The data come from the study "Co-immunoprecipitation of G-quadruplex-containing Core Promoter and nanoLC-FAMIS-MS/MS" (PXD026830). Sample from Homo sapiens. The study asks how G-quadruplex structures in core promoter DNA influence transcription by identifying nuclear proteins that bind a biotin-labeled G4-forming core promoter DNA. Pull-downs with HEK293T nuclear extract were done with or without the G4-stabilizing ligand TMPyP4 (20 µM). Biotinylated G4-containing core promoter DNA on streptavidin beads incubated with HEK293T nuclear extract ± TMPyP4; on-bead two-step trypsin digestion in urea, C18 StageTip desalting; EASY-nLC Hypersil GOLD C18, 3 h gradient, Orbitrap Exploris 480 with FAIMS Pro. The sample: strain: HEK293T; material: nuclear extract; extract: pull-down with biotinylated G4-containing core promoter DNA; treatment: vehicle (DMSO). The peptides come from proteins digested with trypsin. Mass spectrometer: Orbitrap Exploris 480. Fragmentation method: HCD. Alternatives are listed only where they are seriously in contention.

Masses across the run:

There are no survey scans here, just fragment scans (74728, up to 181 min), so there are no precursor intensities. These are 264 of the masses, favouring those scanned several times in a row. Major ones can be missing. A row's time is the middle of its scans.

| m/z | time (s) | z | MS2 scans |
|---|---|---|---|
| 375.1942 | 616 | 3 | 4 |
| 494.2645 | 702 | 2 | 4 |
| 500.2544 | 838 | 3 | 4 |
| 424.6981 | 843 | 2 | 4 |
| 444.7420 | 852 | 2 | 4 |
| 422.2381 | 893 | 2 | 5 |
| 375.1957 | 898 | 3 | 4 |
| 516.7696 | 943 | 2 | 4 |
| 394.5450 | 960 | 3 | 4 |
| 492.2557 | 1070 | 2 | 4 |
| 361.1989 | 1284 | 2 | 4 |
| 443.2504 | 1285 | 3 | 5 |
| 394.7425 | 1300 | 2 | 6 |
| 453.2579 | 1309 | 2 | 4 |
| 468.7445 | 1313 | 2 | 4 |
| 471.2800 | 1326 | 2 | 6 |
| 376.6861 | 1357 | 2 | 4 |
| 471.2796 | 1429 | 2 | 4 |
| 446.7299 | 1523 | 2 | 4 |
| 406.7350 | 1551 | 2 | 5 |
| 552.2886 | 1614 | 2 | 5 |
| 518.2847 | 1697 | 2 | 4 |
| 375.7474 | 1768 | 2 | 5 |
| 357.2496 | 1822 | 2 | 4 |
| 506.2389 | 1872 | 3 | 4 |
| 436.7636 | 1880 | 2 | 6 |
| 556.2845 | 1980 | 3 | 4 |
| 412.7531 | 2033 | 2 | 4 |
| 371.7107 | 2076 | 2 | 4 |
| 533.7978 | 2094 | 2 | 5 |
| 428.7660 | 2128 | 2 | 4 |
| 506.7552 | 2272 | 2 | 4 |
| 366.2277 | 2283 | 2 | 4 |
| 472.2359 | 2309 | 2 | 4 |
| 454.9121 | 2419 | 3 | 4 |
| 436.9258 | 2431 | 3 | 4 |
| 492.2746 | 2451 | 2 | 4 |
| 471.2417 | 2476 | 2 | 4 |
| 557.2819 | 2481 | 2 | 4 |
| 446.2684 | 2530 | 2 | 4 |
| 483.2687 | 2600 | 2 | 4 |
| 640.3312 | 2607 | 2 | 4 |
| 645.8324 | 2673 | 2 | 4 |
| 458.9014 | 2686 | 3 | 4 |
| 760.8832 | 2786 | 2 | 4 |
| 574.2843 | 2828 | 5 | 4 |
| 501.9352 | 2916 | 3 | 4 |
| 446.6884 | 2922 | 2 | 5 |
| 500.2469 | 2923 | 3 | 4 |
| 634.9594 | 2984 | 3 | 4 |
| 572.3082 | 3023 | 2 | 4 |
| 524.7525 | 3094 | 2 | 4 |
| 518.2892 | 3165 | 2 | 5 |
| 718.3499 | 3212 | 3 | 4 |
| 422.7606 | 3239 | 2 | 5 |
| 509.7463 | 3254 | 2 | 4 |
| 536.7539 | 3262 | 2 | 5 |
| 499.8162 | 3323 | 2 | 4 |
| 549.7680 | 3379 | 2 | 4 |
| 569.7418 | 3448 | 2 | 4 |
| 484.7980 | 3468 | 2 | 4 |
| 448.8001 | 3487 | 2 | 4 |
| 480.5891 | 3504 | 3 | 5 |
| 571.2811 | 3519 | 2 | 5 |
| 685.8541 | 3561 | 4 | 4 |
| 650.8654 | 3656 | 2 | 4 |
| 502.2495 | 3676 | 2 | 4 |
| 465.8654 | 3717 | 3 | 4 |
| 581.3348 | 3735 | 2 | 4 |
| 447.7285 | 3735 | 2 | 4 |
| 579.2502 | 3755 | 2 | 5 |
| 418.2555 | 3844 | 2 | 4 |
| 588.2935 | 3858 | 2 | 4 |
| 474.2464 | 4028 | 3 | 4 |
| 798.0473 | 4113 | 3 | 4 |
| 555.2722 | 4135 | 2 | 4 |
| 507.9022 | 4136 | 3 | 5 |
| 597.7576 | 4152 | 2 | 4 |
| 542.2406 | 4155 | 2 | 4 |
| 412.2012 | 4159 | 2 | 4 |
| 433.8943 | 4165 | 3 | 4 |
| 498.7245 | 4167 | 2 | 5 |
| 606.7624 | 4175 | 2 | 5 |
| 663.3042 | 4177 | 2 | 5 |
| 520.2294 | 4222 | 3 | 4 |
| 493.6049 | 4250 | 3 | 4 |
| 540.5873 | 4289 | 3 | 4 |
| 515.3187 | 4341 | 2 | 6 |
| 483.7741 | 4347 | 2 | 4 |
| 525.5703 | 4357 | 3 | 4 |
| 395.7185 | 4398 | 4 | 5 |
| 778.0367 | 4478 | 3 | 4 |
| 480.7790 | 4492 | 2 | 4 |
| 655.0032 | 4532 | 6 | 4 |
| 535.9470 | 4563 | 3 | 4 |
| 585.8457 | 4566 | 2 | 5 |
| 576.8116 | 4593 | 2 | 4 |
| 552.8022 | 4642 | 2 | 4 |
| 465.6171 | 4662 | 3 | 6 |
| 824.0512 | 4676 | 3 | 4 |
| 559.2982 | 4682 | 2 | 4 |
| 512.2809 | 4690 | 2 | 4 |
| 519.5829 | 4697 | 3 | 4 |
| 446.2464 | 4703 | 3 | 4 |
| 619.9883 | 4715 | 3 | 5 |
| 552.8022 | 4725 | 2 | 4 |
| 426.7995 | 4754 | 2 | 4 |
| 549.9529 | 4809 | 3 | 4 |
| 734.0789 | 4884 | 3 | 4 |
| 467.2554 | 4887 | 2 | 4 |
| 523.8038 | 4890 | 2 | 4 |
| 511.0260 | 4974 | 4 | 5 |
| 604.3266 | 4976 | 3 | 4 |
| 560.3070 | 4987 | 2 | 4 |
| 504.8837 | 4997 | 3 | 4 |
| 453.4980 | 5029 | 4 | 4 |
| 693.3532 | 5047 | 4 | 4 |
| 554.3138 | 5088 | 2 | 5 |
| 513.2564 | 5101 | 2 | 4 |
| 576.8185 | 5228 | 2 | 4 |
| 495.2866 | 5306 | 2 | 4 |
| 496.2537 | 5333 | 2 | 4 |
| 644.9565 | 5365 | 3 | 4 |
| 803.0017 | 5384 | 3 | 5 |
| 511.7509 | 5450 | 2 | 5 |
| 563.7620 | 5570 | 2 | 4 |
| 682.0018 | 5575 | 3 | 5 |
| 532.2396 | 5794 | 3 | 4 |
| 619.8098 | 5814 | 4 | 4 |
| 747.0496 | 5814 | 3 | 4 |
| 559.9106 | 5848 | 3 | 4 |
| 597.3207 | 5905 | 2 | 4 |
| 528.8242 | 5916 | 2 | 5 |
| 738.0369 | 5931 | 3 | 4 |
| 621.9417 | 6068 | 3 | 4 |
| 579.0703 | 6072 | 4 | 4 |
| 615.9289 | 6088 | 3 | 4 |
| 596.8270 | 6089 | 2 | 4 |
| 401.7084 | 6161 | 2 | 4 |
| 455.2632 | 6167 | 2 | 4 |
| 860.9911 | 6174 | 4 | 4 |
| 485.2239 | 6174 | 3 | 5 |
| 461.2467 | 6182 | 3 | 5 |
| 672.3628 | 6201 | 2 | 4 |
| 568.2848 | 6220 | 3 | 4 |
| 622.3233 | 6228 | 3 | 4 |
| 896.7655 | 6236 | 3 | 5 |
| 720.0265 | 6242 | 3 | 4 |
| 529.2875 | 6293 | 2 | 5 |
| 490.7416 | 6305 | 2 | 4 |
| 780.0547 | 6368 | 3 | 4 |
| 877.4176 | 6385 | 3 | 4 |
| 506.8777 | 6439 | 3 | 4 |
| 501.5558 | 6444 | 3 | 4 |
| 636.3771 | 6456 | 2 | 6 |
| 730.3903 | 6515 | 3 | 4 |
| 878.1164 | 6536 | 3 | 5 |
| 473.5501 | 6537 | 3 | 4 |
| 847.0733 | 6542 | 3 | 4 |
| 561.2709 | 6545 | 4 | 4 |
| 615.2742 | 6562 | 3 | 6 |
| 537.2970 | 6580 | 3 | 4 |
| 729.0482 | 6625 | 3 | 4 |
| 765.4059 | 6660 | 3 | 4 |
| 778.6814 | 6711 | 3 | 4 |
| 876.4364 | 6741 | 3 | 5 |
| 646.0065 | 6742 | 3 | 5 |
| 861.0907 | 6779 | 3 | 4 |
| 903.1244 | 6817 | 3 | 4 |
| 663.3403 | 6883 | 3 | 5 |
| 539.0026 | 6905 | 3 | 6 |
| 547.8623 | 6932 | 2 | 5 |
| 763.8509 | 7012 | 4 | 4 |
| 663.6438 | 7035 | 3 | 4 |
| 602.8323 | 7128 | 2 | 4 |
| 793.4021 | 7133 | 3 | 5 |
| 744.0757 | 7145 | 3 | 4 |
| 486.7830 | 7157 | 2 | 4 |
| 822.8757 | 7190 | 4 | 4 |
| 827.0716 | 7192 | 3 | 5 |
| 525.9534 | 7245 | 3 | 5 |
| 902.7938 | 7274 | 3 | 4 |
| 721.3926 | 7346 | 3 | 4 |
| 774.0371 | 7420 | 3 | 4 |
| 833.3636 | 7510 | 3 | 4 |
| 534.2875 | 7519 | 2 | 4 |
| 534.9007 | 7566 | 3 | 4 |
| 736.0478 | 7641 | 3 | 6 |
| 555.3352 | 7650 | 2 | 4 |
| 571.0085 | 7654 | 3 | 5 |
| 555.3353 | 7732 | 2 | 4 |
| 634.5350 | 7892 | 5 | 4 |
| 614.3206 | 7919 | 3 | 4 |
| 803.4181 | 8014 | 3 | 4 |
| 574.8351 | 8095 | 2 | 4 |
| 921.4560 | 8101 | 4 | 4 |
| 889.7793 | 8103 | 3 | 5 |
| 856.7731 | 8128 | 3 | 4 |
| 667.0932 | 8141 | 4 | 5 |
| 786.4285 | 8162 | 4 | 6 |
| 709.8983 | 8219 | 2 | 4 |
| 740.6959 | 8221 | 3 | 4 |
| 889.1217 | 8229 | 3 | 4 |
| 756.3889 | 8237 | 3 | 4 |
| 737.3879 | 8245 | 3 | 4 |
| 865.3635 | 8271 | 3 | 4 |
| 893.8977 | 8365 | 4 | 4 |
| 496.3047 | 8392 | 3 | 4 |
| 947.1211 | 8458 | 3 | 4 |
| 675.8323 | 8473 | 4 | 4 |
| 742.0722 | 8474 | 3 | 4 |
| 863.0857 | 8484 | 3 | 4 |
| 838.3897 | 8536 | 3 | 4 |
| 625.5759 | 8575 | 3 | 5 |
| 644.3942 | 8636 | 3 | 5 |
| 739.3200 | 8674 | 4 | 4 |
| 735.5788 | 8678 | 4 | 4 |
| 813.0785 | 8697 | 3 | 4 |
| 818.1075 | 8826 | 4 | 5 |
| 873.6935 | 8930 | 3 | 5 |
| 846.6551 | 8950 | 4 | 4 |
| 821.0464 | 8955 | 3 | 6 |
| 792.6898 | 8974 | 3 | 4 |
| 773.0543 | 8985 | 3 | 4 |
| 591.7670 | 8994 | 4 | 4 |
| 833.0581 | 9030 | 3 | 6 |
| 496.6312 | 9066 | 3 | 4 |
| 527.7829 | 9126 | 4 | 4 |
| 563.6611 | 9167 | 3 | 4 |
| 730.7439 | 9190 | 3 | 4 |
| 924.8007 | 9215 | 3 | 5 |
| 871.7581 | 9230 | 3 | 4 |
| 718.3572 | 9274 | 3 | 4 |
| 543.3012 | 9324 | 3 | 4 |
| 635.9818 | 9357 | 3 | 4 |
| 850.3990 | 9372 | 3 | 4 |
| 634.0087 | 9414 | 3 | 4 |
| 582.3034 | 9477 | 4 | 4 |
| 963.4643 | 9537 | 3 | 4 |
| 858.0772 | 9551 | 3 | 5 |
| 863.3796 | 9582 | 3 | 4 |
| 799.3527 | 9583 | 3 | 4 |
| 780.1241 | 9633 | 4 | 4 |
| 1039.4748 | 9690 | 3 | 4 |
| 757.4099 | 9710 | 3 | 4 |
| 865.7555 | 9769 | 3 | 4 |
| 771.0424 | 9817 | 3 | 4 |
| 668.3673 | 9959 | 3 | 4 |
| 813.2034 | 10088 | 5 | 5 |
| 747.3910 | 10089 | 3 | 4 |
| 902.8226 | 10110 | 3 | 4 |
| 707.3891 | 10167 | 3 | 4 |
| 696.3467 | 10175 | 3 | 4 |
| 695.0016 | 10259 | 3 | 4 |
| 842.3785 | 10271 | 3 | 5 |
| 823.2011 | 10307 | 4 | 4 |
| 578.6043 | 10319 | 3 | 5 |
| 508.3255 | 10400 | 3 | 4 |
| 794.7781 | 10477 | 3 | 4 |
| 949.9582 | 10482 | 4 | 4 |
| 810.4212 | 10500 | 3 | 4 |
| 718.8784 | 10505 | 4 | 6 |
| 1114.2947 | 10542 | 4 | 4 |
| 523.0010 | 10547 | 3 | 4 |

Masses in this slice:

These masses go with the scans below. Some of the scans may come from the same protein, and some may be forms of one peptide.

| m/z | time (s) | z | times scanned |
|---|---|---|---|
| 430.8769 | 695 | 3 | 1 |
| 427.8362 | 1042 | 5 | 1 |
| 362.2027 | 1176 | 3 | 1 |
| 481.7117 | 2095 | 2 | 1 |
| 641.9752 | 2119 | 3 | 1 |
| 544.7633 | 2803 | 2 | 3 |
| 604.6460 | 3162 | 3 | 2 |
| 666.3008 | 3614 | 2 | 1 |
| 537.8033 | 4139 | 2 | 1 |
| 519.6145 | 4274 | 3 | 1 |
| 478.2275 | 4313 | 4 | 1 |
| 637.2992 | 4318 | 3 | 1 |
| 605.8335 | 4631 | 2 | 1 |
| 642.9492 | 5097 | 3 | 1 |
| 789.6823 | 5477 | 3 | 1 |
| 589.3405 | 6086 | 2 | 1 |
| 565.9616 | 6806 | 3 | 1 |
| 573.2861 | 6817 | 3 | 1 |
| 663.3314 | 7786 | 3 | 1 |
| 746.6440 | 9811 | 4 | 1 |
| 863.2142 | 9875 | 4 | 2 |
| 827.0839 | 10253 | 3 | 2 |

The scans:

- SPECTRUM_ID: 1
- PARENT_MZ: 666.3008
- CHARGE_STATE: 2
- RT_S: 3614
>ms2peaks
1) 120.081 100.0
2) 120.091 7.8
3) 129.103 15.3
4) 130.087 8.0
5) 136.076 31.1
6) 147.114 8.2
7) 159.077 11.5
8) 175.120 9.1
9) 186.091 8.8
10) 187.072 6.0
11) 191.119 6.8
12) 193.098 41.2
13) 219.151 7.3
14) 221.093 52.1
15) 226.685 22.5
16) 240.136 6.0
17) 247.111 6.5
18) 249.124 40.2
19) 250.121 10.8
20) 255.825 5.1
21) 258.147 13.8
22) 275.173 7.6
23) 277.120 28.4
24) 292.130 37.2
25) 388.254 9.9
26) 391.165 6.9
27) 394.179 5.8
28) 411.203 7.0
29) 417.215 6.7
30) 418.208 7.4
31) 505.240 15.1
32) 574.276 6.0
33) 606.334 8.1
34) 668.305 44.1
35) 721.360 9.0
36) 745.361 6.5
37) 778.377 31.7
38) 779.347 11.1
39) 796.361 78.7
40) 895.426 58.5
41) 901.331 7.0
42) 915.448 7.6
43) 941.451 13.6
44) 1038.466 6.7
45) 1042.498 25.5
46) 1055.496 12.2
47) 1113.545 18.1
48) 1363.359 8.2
Match: FENYGDSMLQK
Certainty: 99%
From: Zinc finger and BTB domain-containing protein 26 (ZBTB26, Q9HCK0)
Peak identities: immonium F at 120.08 | y1-18 at 129.10 | y1-17 at 130.09 | immonium Y at 136.08 | y1 at 147.11 | a2 at 249.12 | y2-17 at 258.15 | y2 at 275.17 | b2 at 277.12 | y3 at 388.25 | b3 at 391.17 | y5 at 606.33 | y6 at 721.36 | y7 at 778.38 | y8 at 941.45 | y9-17 at 1038.47 | y9 at 1055.50

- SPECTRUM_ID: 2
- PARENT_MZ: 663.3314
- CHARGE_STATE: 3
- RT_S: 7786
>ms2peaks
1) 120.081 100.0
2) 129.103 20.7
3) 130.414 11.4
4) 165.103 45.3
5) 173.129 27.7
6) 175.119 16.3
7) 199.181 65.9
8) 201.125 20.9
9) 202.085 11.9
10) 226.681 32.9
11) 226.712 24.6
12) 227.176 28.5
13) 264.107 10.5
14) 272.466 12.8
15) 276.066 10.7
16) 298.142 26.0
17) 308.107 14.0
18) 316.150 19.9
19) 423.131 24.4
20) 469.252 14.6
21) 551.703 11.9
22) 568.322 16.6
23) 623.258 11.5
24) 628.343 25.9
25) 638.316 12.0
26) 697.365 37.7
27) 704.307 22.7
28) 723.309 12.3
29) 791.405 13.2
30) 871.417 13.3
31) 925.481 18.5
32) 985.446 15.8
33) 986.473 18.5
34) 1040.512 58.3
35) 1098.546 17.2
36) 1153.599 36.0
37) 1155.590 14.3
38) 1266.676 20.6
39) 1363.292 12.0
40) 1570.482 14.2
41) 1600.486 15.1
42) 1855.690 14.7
Match: FC(+57.02)DVTVLIDDIEVQGHK
Certainty: 99%
From: Zinc finger and BTB domain-containing protein 26 (ZBTB26, Q9HCK0)
Peak identities: immonium F at 120.08 | y1-18 at 129.10 | DVT-18 internal at 298.14 | b2 at 308.11 | DVT internal at 316.15 | b3 at 423.13 | y4 at 469.25 | y5 at 568.32 | b5 at 623.26 | y6 at 697.37 | b6-18 at 704.31 | y8 at 925.48 | y9 at 1040.51 | y10 at 1153.60 | y11 at 1266.68

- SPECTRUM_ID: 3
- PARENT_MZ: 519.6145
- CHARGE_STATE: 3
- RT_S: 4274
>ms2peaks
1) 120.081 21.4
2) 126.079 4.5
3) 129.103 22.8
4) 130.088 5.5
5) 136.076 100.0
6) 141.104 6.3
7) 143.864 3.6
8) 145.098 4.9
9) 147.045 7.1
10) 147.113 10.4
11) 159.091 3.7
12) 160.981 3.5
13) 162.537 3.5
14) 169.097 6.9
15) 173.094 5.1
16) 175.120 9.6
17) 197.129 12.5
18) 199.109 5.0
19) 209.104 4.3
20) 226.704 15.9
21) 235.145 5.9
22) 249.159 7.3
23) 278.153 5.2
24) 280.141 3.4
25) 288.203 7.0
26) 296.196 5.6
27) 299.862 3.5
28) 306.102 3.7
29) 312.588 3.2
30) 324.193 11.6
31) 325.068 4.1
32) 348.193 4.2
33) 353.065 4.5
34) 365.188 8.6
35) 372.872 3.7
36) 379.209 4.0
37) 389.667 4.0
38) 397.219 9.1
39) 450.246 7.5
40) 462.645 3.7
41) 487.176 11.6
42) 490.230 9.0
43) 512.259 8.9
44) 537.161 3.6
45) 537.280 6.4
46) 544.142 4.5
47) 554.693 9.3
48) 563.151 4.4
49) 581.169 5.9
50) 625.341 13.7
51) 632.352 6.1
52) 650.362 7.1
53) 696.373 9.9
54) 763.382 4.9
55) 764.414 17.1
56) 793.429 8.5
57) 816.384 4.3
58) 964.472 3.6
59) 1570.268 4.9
Match: VAAHASLNPALFSMK
Certainty: 99%
From: Bromodomain adjacent to zinc finger domain protein 2A (BAZ2A, Q9UIF9)
Peak identities: immonium F at 120.08 | y1-18 at 129.10 | y1-17 at 130.09 | y1 at 147.11 | y2 at 278.15 | AAH internal at 280.14 | LFS internal at 348.19 | y3 at 365.19 | b4 at 379.21 | y7^2 at 397.22 | b5 at 450.25 | y4 at 512.26 | b6 at 537.28 | y5 at 625.34 | b7-18 at 632.35 | b7 at 650.36 | y6 at 696.37 | b8 at 764.41 | y7 at 793.43

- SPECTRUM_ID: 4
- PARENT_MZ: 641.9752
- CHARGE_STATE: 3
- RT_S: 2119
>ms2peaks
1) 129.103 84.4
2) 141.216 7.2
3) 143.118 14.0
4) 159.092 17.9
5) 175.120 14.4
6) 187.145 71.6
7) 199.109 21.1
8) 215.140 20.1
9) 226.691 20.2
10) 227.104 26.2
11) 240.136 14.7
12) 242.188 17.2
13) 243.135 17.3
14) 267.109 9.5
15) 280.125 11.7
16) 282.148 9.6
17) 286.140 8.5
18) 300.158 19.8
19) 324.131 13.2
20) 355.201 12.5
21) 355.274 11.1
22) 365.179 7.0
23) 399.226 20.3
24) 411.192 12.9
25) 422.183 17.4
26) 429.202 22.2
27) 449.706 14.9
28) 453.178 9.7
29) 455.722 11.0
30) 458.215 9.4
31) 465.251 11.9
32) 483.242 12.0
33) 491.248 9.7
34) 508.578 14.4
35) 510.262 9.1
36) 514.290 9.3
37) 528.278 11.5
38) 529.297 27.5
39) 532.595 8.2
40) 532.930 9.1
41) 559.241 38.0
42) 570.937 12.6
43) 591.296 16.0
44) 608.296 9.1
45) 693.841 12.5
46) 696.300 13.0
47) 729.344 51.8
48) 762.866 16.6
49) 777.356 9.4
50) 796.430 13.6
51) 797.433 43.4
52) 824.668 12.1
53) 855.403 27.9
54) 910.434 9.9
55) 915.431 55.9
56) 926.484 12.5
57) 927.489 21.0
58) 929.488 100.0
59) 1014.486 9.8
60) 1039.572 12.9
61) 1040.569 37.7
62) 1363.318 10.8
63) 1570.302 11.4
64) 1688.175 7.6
Match: TLDAHEDKVWGLHC(+57.02)SR
Certainty: 99%
From: Transducin beta-like protein 3 (TBL3, Q12788)
Peak identities: immonium W at 159.09 | y1 at 175.12 | a2 at 187.15 | b2 at 215.14 | y4^2 at 280.13 | LDA internal at 300.16 | DAH internal at 324.13 | y6^2 at 365.18 | y3 at 422.18 | y7-17^2 at 449.71 | DAHE internal at 453.18 | b8^2 at 455.72 | y7^2 at 458.22 | y4 at 559.24 | y15^3 at 608.30 | y11^2 at 693.84 | y6 at 729.34 | y14^2 at 855.40 | b8 at 910.43 | y7 at 915.43 | y8 at 1014.49

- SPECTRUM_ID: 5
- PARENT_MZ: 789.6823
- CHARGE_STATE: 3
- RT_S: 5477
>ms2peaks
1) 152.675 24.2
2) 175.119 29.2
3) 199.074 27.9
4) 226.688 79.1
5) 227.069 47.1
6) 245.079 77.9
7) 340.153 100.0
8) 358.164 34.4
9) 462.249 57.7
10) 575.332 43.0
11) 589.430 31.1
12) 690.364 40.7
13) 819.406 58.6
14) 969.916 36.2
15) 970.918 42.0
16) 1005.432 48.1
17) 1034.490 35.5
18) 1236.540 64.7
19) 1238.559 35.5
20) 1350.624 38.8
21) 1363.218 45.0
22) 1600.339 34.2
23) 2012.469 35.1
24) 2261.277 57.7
Match: EDLAYC(+57.02)EHLSDSQEDITWR
Certainty: 90%
From: Bromodomain adjacent to zinc finger domain protein 2A (BAZ2A, Q9UIF9)
Peak identities: y1 at 175.12 | b2-18 at 227.07 | b2 at 245.08 | b3-18 at 340.15 | b3 at 358.16 | y3 at 462.25 | y4 at 575.33 | y5 at 690.36 | y6 at 819.41 | y15^2 at 969.92 | y16^2 at 1005.43 | y8 at 1034.49 | y10 at 1236.54

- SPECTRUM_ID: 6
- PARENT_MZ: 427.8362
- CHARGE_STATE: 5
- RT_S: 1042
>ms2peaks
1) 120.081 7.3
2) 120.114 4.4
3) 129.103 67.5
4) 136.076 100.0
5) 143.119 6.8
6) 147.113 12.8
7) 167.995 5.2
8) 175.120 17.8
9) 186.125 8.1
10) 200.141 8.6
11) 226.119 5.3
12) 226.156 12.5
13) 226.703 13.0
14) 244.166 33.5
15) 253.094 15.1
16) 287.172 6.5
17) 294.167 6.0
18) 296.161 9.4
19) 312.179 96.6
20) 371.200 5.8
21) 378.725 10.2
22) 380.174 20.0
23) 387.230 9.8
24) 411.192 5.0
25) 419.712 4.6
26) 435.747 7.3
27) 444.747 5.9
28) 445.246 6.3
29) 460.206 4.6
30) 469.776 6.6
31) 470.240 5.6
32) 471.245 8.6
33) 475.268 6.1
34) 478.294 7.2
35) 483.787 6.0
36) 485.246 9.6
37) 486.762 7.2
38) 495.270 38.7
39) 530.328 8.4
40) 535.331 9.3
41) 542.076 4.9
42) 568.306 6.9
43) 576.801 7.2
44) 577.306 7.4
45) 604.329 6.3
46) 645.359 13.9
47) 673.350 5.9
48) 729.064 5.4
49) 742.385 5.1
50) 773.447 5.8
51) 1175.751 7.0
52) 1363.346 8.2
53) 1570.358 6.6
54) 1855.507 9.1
Match: KTGKPMINLYTDKDTGKPK
Certainty: 99%
From: TATA-binding protein-associated factor 2N (TAF15, Q92804)
Peak identities: y1-18 at 129.10 | immonium Y at 136.08 | y1 at 147.11 | y2-18 at 226.16 | y2 at 244.17 | b3 at 287.17 | b7^2 at 378.73 | y7^2 at 387.23 | b8^2 at 435.75 | y8^2 at 444.75 | y8^2 isotope at 445.25 | TDKD internal at 460.21 | y9-17^2 at 486.76 | y9^2 at 495.27 | y5 at 530.33 | y10^2 at 576.80 | y10^2 isotope at 577.31 | y6 at 645.36 | b12-17^2 at 673.35 | y7 at 773.45

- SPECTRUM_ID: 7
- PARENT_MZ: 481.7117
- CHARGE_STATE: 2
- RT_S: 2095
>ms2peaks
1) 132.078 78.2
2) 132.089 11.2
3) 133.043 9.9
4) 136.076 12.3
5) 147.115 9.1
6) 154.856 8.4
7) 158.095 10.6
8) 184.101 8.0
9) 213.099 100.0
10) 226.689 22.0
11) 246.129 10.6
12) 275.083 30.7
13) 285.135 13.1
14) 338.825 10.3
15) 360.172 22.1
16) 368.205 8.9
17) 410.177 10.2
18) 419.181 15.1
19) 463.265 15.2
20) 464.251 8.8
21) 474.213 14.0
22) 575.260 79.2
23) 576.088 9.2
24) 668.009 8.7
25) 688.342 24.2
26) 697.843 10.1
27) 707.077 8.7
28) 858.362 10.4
Match: NC(+57.02)LTNFHG
Certainty: 99%
From: Small ribosomal subunit protein eS1 (RPS3A, P61247)
Peak identities: immonium C(cam) at 133.04 | y2 at 213.10 | b2 at 275.08 | FH internal at 285.14 | y3 at 360.17 | y4 at 474.21 | y5 at 575.26 | y6 at 688.34

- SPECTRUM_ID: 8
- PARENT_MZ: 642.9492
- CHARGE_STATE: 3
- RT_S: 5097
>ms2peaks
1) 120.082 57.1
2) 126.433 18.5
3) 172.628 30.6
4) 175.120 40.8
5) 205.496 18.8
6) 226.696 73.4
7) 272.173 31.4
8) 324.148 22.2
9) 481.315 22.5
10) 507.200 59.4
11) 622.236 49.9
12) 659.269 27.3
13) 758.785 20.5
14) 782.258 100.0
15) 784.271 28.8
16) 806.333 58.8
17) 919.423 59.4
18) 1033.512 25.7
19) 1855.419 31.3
Match: KGDNDEFLLLC(+57.02)DGC(+57.02)DR
Certainty: 90%
From: Bromodomain adjacent to zinc finger domain protein 2A (BAZ2A, Q9UIF9)
Peak identities: immonium F at 120.08 | y1 at 175.12 | y4 at 507.20 | y5 at 622.24 | b6 at 659.27 | y6 at 782.26 | b7 at 806.33 | b8 at 919.42

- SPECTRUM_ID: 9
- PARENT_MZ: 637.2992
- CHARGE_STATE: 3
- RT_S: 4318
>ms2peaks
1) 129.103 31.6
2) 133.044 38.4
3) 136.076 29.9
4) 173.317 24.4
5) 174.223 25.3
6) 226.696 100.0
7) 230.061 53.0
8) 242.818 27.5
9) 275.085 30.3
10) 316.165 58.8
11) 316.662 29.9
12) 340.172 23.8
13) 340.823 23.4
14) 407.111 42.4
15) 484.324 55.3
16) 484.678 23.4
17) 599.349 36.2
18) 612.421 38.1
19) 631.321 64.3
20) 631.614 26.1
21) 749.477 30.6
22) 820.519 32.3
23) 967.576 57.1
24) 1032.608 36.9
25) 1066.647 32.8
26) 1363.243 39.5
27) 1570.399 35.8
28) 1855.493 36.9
Match: C(+57.02)NYC(+57.02)DMVFAHKPVLR
Certainty: 99%
From: Zinc finger and BTB domain-containing protein 26 (ZBTB26, Q9HCK0)
Peak identities: a1 at 133.04 | immonium Y at 136.08 | b2 at 275.09 | y4 at 484.32 | y10^2 at 599.35 | y5 at 612.42 | parent-17^3 at 631.61 | y6 at 749.48 | y7 at 820.52 | y8 at 967.58 | y9 at 1066.65

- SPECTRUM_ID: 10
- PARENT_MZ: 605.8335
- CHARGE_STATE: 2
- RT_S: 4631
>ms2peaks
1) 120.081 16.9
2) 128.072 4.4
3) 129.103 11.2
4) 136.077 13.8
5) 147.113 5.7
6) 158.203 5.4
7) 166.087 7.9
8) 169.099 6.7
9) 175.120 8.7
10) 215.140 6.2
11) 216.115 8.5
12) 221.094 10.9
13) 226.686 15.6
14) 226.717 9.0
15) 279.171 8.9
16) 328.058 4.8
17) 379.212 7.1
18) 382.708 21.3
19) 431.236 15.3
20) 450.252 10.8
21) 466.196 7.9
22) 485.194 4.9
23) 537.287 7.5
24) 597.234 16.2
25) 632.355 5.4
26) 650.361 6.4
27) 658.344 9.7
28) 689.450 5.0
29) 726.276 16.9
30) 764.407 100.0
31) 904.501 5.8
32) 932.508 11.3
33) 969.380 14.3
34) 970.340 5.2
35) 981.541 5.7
Against scan 3, this peptide measures about 346.17 Da lighter. Shared peaks include that scan's b4, b5, b6, b7 and b8. Moved by the same mass: scan 3's y4 to 166.09 (y1 here), y5 to 279.17 (y2 here).
Match: VAAHASLNPALF
Certainty: 99%
From: Bromodomain adjacent to zinc finger domain protein 2A (BAZ2A, Q9UIF9)
Peak identities: immonium F at 120.08 | y1 at 166.09 | PA internal at 169.10 | y2 at 279.17 | b4 at 379.21 | b8^2 at 382.71 | b9^2 at 431.24 | b5 at 450.25 | b6 at 537.29 | b7-18 at 632.36 | b7 at 650.36 | b8 at 764.41 | a10 at 904.50 | b10 at 932.51

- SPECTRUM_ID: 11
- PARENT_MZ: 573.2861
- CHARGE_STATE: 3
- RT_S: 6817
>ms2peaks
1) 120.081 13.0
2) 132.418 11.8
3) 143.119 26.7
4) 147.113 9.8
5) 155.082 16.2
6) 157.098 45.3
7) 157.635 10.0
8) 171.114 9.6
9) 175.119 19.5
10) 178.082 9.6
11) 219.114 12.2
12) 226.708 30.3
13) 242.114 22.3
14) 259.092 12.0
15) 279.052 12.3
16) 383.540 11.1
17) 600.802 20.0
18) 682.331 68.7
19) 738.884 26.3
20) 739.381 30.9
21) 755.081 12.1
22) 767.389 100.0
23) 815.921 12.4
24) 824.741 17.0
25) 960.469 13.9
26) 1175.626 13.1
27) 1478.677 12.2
Match: SPGLYFLTAGDQGTLR and a sodium ion in place of a proton (+21.982 Da), position not fixed by the fragments
Certainty: 40%
Runners-up: another sequence or form [60%]
From: Transducin beta-like protein 3 (TBL3, Q12788), if the peptide is right
Peak identities: immonium F at 120.08 | GL-28 internal at 143.12 | PG internal at 155.08 | a2 at 157.10 | GL internal at 171.11 | y1 at 175.12 | b3 at 242.11 | y11^2 at 600.80 | y12^2 at 682.33 | y13^2 at 738.88 | y13^2 isotope at 739.38 | y14^2 at 767.39 | y15^2 at 815.92

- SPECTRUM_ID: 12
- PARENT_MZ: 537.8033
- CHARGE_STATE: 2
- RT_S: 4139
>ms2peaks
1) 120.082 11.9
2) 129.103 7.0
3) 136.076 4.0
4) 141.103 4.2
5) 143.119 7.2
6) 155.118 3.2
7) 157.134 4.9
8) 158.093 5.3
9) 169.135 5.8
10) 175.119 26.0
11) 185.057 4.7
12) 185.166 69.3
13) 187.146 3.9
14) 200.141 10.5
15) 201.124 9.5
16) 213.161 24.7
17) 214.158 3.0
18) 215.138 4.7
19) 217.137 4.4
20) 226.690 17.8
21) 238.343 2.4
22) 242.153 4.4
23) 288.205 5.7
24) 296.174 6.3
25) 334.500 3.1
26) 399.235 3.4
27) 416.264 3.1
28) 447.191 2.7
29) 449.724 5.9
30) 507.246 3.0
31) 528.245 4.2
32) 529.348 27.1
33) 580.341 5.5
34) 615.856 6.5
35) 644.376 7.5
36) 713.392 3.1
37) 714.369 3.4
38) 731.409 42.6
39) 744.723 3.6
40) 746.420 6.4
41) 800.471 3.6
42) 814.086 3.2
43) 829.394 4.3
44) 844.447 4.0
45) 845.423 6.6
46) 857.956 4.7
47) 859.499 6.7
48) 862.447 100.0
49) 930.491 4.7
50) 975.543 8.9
Match: VIMSDLQIR
Certainty: 99%
From: Bromodomain adjacent to zinc finger domain protein 2A (BAZ2A, Q9UIF9)
Peak identities: y1-17 at 158.09 | y1 at 175.12 | a2 at 185.17 | b2 at 213.16 | LQ-28 internal at 214.16 | LQ internal at 242.15 | y2 at 288.21 | y3-17 at 399.24 | y3 at 416.26 | IMSD internal at 447.19 | b5-18 at 528.25 | y4 at 529.35 | y5 at 644.38 | y6-18 at 713.39 | y6 at 731.41 | y7-18 at 844.45 | y7-17 at 845.42 | y7 at 862.45 | y8 at 975.54

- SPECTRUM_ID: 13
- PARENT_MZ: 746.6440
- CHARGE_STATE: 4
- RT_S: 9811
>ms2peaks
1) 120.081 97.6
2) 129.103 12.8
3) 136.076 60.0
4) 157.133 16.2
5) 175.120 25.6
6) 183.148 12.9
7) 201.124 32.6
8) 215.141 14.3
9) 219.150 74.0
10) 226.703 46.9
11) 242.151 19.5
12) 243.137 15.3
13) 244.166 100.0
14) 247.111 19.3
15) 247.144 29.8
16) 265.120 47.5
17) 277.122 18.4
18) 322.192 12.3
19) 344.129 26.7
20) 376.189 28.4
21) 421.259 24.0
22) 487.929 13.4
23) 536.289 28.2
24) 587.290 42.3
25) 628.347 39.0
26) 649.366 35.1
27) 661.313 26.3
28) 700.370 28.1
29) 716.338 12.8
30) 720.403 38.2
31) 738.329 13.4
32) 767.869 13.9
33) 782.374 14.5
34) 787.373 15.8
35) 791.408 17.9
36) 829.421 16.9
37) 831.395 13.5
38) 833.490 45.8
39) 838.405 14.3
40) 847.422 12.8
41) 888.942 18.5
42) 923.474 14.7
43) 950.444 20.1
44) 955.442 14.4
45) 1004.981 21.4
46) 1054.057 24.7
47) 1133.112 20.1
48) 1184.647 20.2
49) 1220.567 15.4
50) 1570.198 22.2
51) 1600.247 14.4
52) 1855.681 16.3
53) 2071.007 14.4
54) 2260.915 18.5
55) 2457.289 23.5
Match: VFELQTSAC(+57.02)QILHGHTDIVLALDVFR isolated at M+1
Certainty: 90%
From: Transducin beta-like protein 3 (TBL3, Q12788)
Peak identities: immonium F at 120.08 | y1 at 175.12 | a2 at 219.15 | b2 at 247.14 | y2 at 322.19 | b3 at 376.19 | y3 at 421.26 | y4 at 536.29 | y5 at 649.37 | b6-18 at 700.37 | y6 at 720.40 | y7 at 833.49 | y18^2 at 1054.06 | y20^2 at 1133.11

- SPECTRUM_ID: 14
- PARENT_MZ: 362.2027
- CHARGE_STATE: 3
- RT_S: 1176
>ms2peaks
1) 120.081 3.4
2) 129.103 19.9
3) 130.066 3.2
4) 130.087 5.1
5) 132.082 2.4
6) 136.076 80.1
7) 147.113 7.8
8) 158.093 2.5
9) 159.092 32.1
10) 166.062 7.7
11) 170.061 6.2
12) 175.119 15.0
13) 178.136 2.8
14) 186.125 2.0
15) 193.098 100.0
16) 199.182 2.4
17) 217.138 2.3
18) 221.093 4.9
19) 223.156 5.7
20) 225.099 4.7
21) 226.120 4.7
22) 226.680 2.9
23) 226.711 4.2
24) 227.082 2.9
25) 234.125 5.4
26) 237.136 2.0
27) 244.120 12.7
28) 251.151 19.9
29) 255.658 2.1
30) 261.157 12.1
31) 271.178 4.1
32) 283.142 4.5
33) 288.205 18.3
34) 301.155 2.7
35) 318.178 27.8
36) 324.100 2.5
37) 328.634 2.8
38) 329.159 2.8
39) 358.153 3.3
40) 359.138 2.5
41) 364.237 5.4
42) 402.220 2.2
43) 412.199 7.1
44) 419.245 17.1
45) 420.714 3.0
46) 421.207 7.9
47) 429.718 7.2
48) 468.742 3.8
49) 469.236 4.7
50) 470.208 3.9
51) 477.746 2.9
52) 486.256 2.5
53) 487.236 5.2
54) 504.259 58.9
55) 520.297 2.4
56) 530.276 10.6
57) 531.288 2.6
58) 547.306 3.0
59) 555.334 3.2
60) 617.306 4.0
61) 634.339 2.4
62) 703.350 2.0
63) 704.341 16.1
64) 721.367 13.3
Match: LLHSSQMLR
Certainty: 99%
From: Bromodomain adjacent to zinc finger domain protein 2A (BAZ2A, Q9UIF9)
Peak identities: y1-17 at 158.09 | y1 at 175.12 | a2 at 199.18 | y2-17 at 271.18 | y2 at 288.21 | b3 at 364.24 | y3-17 at 402.22 | y3 at 419.25 | y7-18^2 at 420.71 | y7-17^2 at 421.21 | y7^2 at 429.72 | y8-17^2 at 477.75 | y8^2 at 486.26 | b5-18 at 520.30 | y4-17 at 530.28 | y4 at 547.31 | y5-17 at 617.31 | y5 at 634.34 | y6-18 at 703.35 | y6-17 at 704.34 | y6 at 721.37

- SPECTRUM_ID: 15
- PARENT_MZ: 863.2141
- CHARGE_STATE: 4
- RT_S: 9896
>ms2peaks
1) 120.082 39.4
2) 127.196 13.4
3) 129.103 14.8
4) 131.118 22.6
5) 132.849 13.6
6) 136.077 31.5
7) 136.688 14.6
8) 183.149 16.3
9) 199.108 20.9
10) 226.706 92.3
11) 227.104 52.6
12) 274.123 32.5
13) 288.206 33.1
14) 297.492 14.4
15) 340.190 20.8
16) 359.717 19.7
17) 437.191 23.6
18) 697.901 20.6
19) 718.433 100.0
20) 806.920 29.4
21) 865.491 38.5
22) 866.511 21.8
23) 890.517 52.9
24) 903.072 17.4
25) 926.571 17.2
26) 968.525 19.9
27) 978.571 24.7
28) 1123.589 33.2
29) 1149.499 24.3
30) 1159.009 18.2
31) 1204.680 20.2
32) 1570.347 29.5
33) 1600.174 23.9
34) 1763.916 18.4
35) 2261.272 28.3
Match: FPIRLEGLVLTHQQFSSYEPELFPGLIYR
Certainty: 60%
Runners-up: another sequence or form [40%]
From: TATA-box-binding protein (TBP, P20226) (or a close relative), if the peptide is right
Peak identities: immonium F at 120.08 | immonium Y at 136.08 | PEL internal at 340.19 | y6^2 at 359.72 | y6 at 718.43 | y7 at 865.49 | b17-18^2 at 968.53 | y8 at 978.57 | b19^2 at 1123.59 | y10 at 1204.68

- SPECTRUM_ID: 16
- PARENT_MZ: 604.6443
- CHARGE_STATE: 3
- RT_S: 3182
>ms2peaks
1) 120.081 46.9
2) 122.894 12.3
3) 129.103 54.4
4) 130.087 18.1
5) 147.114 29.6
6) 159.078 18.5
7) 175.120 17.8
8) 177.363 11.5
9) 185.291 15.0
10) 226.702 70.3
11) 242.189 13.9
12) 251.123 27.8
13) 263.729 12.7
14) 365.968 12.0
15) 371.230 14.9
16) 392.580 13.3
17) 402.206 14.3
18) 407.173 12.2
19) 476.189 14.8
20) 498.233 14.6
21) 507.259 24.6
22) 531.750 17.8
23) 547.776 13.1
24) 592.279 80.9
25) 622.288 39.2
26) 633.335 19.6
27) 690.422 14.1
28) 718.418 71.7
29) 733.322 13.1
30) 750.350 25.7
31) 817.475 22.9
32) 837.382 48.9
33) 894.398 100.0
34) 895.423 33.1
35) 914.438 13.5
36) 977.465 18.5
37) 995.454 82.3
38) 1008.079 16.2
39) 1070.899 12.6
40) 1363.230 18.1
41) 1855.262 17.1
Match: LKESFLVTGSQDC(+57.02)TVK
Certainty: 99%
From: Transducin beta-like protein 3 (TBL3, Q12788)
Peak identities: immonium F at 120.08 | y1-18 at 129.10 | y1-17 at 130.09 | y1 at 147.11 | TG internal at 159.08 | b2 at 242.19 | b3 at 371.23 | y9^2 at 498.23 | y4 at 507.26 | y5 at 622.29 | a6 at 690.42 | b6 at 718.42 | y6-17 at 733.32 | y6 at 750.35 | b7 at 817.48 | y7 at 837.38 | y8 at 894.40 | y9 at 995.45

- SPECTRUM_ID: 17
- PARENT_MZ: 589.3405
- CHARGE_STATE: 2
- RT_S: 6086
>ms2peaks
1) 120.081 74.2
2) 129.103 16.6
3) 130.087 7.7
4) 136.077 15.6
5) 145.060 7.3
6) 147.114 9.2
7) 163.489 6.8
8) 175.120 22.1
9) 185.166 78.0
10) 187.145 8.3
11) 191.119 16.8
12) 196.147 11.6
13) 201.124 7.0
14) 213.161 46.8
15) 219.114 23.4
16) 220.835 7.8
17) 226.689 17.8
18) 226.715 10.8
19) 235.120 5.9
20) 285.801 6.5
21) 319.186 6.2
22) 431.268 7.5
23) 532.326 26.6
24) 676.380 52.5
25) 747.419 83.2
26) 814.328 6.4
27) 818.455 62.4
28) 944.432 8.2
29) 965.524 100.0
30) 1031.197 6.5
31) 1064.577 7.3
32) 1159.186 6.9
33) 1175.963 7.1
Match: IVFAAGSPFLR
Certainty: 99%
From: Zinc finger and BTB domain-containing protein 26 (ZBTB26, Q9HCK0)
Peak identities: immonium F at 120.08 | GS internal at 145.06 | y1 at 175.12 | a2 at 185.17 | FA-28 internal at 191.12 | b2 at 213.16 | FA internal at 219.11 | b4 at 431.27 | y4 at 532.33 | y6 at 676.38 | y7 at 747.42 | y8 at 818.46 | y9 at 965.52

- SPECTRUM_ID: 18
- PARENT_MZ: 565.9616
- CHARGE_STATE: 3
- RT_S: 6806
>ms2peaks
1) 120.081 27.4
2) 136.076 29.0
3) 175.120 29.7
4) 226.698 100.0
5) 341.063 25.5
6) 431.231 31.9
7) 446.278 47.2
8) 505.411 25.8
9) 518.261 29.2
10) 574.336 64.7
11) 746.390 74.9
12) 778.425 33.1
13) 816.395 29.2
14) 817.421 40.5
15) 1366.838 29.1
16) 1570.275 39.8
Match: SPGLYFLTAGDQGTLR
Certainty: 90%
From: Transducin beta-like protein 3 (TBL3, Q12788)
Peak identities: immonium F at 120.08 | immonium Y at 136.08 | y1 at 175.12 | PGLY internal at 431.23 | y4 at 446.28 | b5 at 518.26 | y5 at 574.34 | y7 at 746.39 | b7 at 778.43 | y8 at 817.42

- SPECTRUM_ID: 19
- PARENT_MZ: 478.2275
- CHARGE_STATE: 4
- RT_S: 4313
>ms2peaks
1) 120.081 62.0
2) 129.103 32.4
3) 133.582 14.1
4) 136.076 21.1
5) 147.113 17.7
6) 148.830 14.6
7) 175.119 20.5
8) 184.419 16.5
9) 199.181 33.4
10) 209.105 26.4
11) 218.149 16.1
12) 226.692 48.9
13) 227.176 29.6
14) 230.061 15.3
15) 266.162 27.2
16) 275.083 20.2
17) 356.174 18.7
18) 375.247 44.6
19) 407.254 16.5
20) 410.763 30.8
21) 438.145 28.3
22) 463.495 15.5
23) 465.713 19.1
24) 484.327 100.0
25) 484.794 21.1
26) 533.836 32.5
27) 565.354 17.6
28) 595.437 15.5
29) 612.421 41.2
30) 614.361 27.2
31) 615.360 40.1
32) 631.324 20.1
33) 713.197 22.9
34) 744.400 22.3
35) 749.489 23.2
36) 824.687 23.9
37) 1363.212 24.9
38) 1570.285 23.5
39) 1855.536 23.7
Same neutral mass as scan 9, at another charge and at about the same time. Recurring here: scan 9's b2, y4, y5 and y6.
Match: C(+57.02)NYC(+57.02)DMVFAHKPVLR
Certainty: 99%
From: Zinc finger and BTB domain-containing protein 26 (ZBTB26, Q9HCK0)
Peak identities: immonium F at 120.08 | immonium Y at 136.08 | y1 at 175.12 | AH internal at 209.11 | HK internal at 266.16 | b2 at 275.08 | FAH internal at 356.17 | y6^2 at 375.25 | y7^2 at 410.76 | b3 at 438.15 | y4 at 484.33 | y9^2 at 533.84 | y5 at 612.42 | b5 at 713.20 | y6 at 749.49

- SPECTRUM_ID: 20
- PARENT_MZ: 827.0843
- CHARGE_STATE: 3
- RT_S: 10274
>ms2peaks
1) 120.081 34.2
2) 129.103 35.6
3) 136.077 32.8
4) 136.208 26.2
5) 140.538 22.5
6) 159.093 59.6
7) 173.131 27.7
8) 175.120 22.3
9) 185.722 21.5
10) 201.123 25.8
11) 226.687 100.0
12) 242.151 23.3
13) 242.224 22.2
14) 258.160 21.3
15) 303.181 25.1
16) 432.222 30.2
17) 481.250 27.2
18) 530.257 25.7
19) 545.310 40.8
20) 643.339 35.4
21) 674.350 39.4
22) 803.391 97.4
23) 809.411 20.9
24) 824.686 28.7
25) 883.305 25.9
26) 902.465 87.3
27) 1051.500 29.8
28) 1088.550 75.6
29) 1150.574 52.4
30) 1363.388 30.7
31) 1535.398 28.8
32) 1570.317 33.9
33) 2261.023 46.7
Match: EKTYETDLAVLQWVEELEQR
Certainty: 98%
From: Bromodomain adjacent to zinc finger domain protein 2A (BAZ2A, Q9UIF9)
Peak identities: immonium Y at 136.08 | immonium W at 159.09 | y1 at 175.12 | LQ internal at 242.15 | y2 at 303.18 | y3 at 432.22 | y4 at 545.31 | y5 at 674.35 | y6 at 803.39 | y7 at 902.47 | b9 at 1051.50 | y8 at 1088.55 | b10 at 1150.57

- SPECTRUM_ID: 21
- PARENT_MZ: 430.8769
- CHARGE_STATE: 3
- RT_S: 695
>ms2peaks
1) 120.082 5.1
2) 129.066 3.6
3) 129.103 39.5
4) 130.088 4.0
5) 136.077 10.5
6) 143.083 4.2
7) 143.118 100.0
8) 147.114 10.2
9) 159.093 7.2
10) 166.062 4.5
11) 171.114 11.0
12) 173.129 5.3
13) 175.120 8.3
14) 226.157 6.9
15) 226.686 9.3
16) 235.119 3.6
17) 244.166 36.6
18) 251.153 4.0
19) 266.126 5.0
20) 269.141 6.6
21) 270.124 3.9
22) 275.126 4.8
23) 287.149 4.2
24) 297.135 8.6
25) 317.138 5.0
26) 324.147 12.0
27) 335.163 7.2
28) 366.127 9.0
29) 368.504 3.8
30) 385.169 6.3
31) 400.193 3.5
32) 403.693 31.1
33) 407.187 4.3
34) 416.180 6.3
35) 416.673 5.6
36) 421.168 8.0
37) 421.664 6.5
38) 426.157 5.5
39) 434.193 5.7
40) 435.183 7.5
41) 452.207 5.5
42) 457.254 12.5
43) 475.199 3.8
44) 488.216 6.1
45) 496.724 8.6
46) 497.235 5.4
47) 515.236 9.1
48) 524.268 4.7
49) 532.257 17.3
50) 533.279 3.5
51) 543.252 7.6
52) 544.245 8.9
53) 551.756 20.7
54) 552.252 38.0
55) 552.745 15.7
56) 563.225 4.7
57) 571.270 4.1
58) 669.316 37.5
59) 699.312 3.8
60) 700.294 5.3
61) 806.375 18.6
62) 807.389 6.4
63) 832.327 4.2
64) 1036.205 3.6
Match: GLQWHHQC(+57.02)PK
Certainty: 99%
From: Zinc finger and BTB domain-containing protein 26 (ZBTB26, Q9HCK0)
Peak identities: y1-18 at 129.10 | y1-17 at 130.09 | a2 at 143.12 | y1 at 147.11 | immonium W at 159.09 | b2 at 171.11 | y2-18 at 226.16 | y2 at 244.17 | HQ internal at 266.13 | HH internal at 275.13 | WH internal at 324.15 | y5^2 at 335.16 | y6^2 at 403.69 | HQC(+57.02) internal at 426.16 | QWH internal at 452.21 | y7-17^2 at 488.22 | y4-17 at 515.24 | y4 at 532.26 | y8-17^2 at 552.25 | y5 at 669.32 | y6 at 806.38

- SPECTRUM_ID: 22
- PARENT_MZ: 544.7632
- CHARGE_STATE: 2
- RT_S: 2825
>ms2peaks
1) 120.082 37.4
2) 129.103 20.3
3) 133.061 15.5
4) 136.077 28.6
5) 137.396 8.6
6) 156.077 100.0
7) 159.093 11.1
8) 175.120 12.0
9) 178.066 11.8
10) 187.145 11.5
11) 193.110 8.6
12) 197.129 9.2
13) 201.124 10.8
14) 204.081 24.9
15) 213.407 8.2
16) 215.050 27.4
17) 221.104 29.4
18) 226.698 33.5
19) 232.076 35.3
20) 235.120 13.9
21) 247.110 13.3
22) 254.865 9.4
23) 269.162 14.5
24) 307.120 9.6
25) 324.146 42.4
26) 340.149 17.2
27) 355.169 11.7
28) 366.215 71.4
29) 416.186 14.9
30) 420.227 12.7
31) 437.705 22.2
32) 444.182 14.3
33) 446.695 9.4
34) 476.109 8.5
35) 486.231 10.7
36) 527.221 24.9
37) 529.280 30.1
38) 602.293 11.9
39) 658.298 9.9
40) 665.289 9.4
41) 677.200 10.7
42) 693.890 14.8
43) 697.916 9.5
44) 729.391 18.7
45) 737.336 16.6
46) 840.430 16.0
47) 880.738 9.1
Match: AC(+57.02)QSIYPLH
Certainty: 99%
From: Small ribosomal subunit protein eS1 (RPS3A, P61247)
Peak identities: immonium Y at 136.08 | y1 at 156.08 | a2 at 204.08 | b2 at 232.08 | y2 at 269.16 | y3 at 366.22 | y7-18^2 at 420.23 | y4 at 529.28 | y6 at 729.39 | y7-17 at 840.43

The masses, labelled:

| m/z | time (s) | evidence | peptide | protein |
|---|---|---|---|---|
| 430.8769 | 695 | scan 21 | GLQWHHQC(+57.02)PK | ZBTB26 |
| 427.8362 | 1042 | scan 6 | KTGKPMINLYTDKDTGKPK | TAF15 |
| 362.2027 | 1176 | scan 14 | LLHSSQMLR | BAZ2A |
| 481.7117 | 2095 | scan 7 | NC(+57.02)LTNFHG | RPS3A |
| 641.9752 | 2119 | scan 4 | TLDAHEDKVWGLHC(+57.02)SR | TBL3 |
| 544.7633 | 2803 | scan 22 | AC(+57.02)QSIYPLH | RPS3A |
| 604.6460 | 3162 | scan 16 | LKESFLVTGSQDC(+57.02)TVK | TBL3 |
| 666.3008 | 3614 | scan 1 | FENYGDSMLQK | ZBTB26 |
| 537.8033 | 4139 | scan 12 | VIMSDLQIR | BAZ2A |
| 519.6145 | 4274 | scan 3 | VAAHASLNPALFSMK | BAZ2A |
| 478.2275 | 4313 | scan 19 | C(+57.02)NYC(+57.02)DMVFAHKPVLR | ZBTB26 |
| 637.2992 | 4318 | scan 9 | C(+57.02)NYC(+57.02)DMVFAHKPVLR | ZBTB26 |
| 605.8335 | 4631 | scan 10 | VAAHASLNPALF | BAZ2A |
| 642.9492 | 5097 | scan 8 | KGDNDEFLLLC(+57.02)DGC(+57.02)DR | BAZ2A |
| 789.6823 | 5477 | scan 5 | EDLAYC(+57.02)EHLSDSQEDITWR | BAZ2A |
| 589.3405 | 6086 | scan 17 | IVFAAGSPFLR | ZBTB26 |
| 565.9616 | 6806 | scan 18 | SPGLYFLTAGDQGTLR | TBL3 |
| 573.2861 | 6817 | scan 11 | SPGLYFLTAGDQGTLR + a sodium ion in place of a proton (+21.982 Da) (site open) (only a guess) | TBL3, if the peptide is right |
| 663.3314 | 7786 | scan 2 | FC(+57.02)DVTVLIDDIEVQGHK | ZBTB26 |
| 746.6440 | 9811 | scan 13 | VFELQTSAC(+57.02)QILHGHTDIVLALDVFR isolated at M+1 | TBL3 |
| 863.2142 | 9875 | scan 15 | FPIRLEGLVLTHQQFSSYEPELFPGLIYR (uncertain) | TBP (or a close relative), if the peptide is right |
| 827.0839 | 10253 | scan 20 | EKTYETDLAVLQWVEELEQR | BAZ2A |

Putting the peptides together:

- Scans 1, 2, 9, 17, 19 and 21: 5 peptides of Zinc finger and BTB domain-containing protein 26 (ZBTB26, Q9HCK0). These scans cover residues 12-22, 32-59, 268-277 and 356-370 of its 441 residues.
- Scans 3, 5, 8, 10, 12, 14 and 20: 7 peptides of Bromodomain adjacent to zinc finger domain protein 2A (BAZ2A, Q9UIF9). These scans cover residues 1104-1112, 1158-1172, 1508-1536, 1548-1566 and 1684-1699 of its 1905 residues.
- Scans 4, 13, 16 and 18: 4 peptides of Transducin beta-like protein 3 (TBL3, Q12788). These scans cover residues 257-272, 361-386, 432-447 and 600-615 of its 808 residues. Scan 11 may belong here too.
- Scans 7 and 22: 2 peptides of Small ribosomal subunit protein eS1 (RPS3A, P61247). These scans cover residues 95-102 and 200-208 of its 264 residues.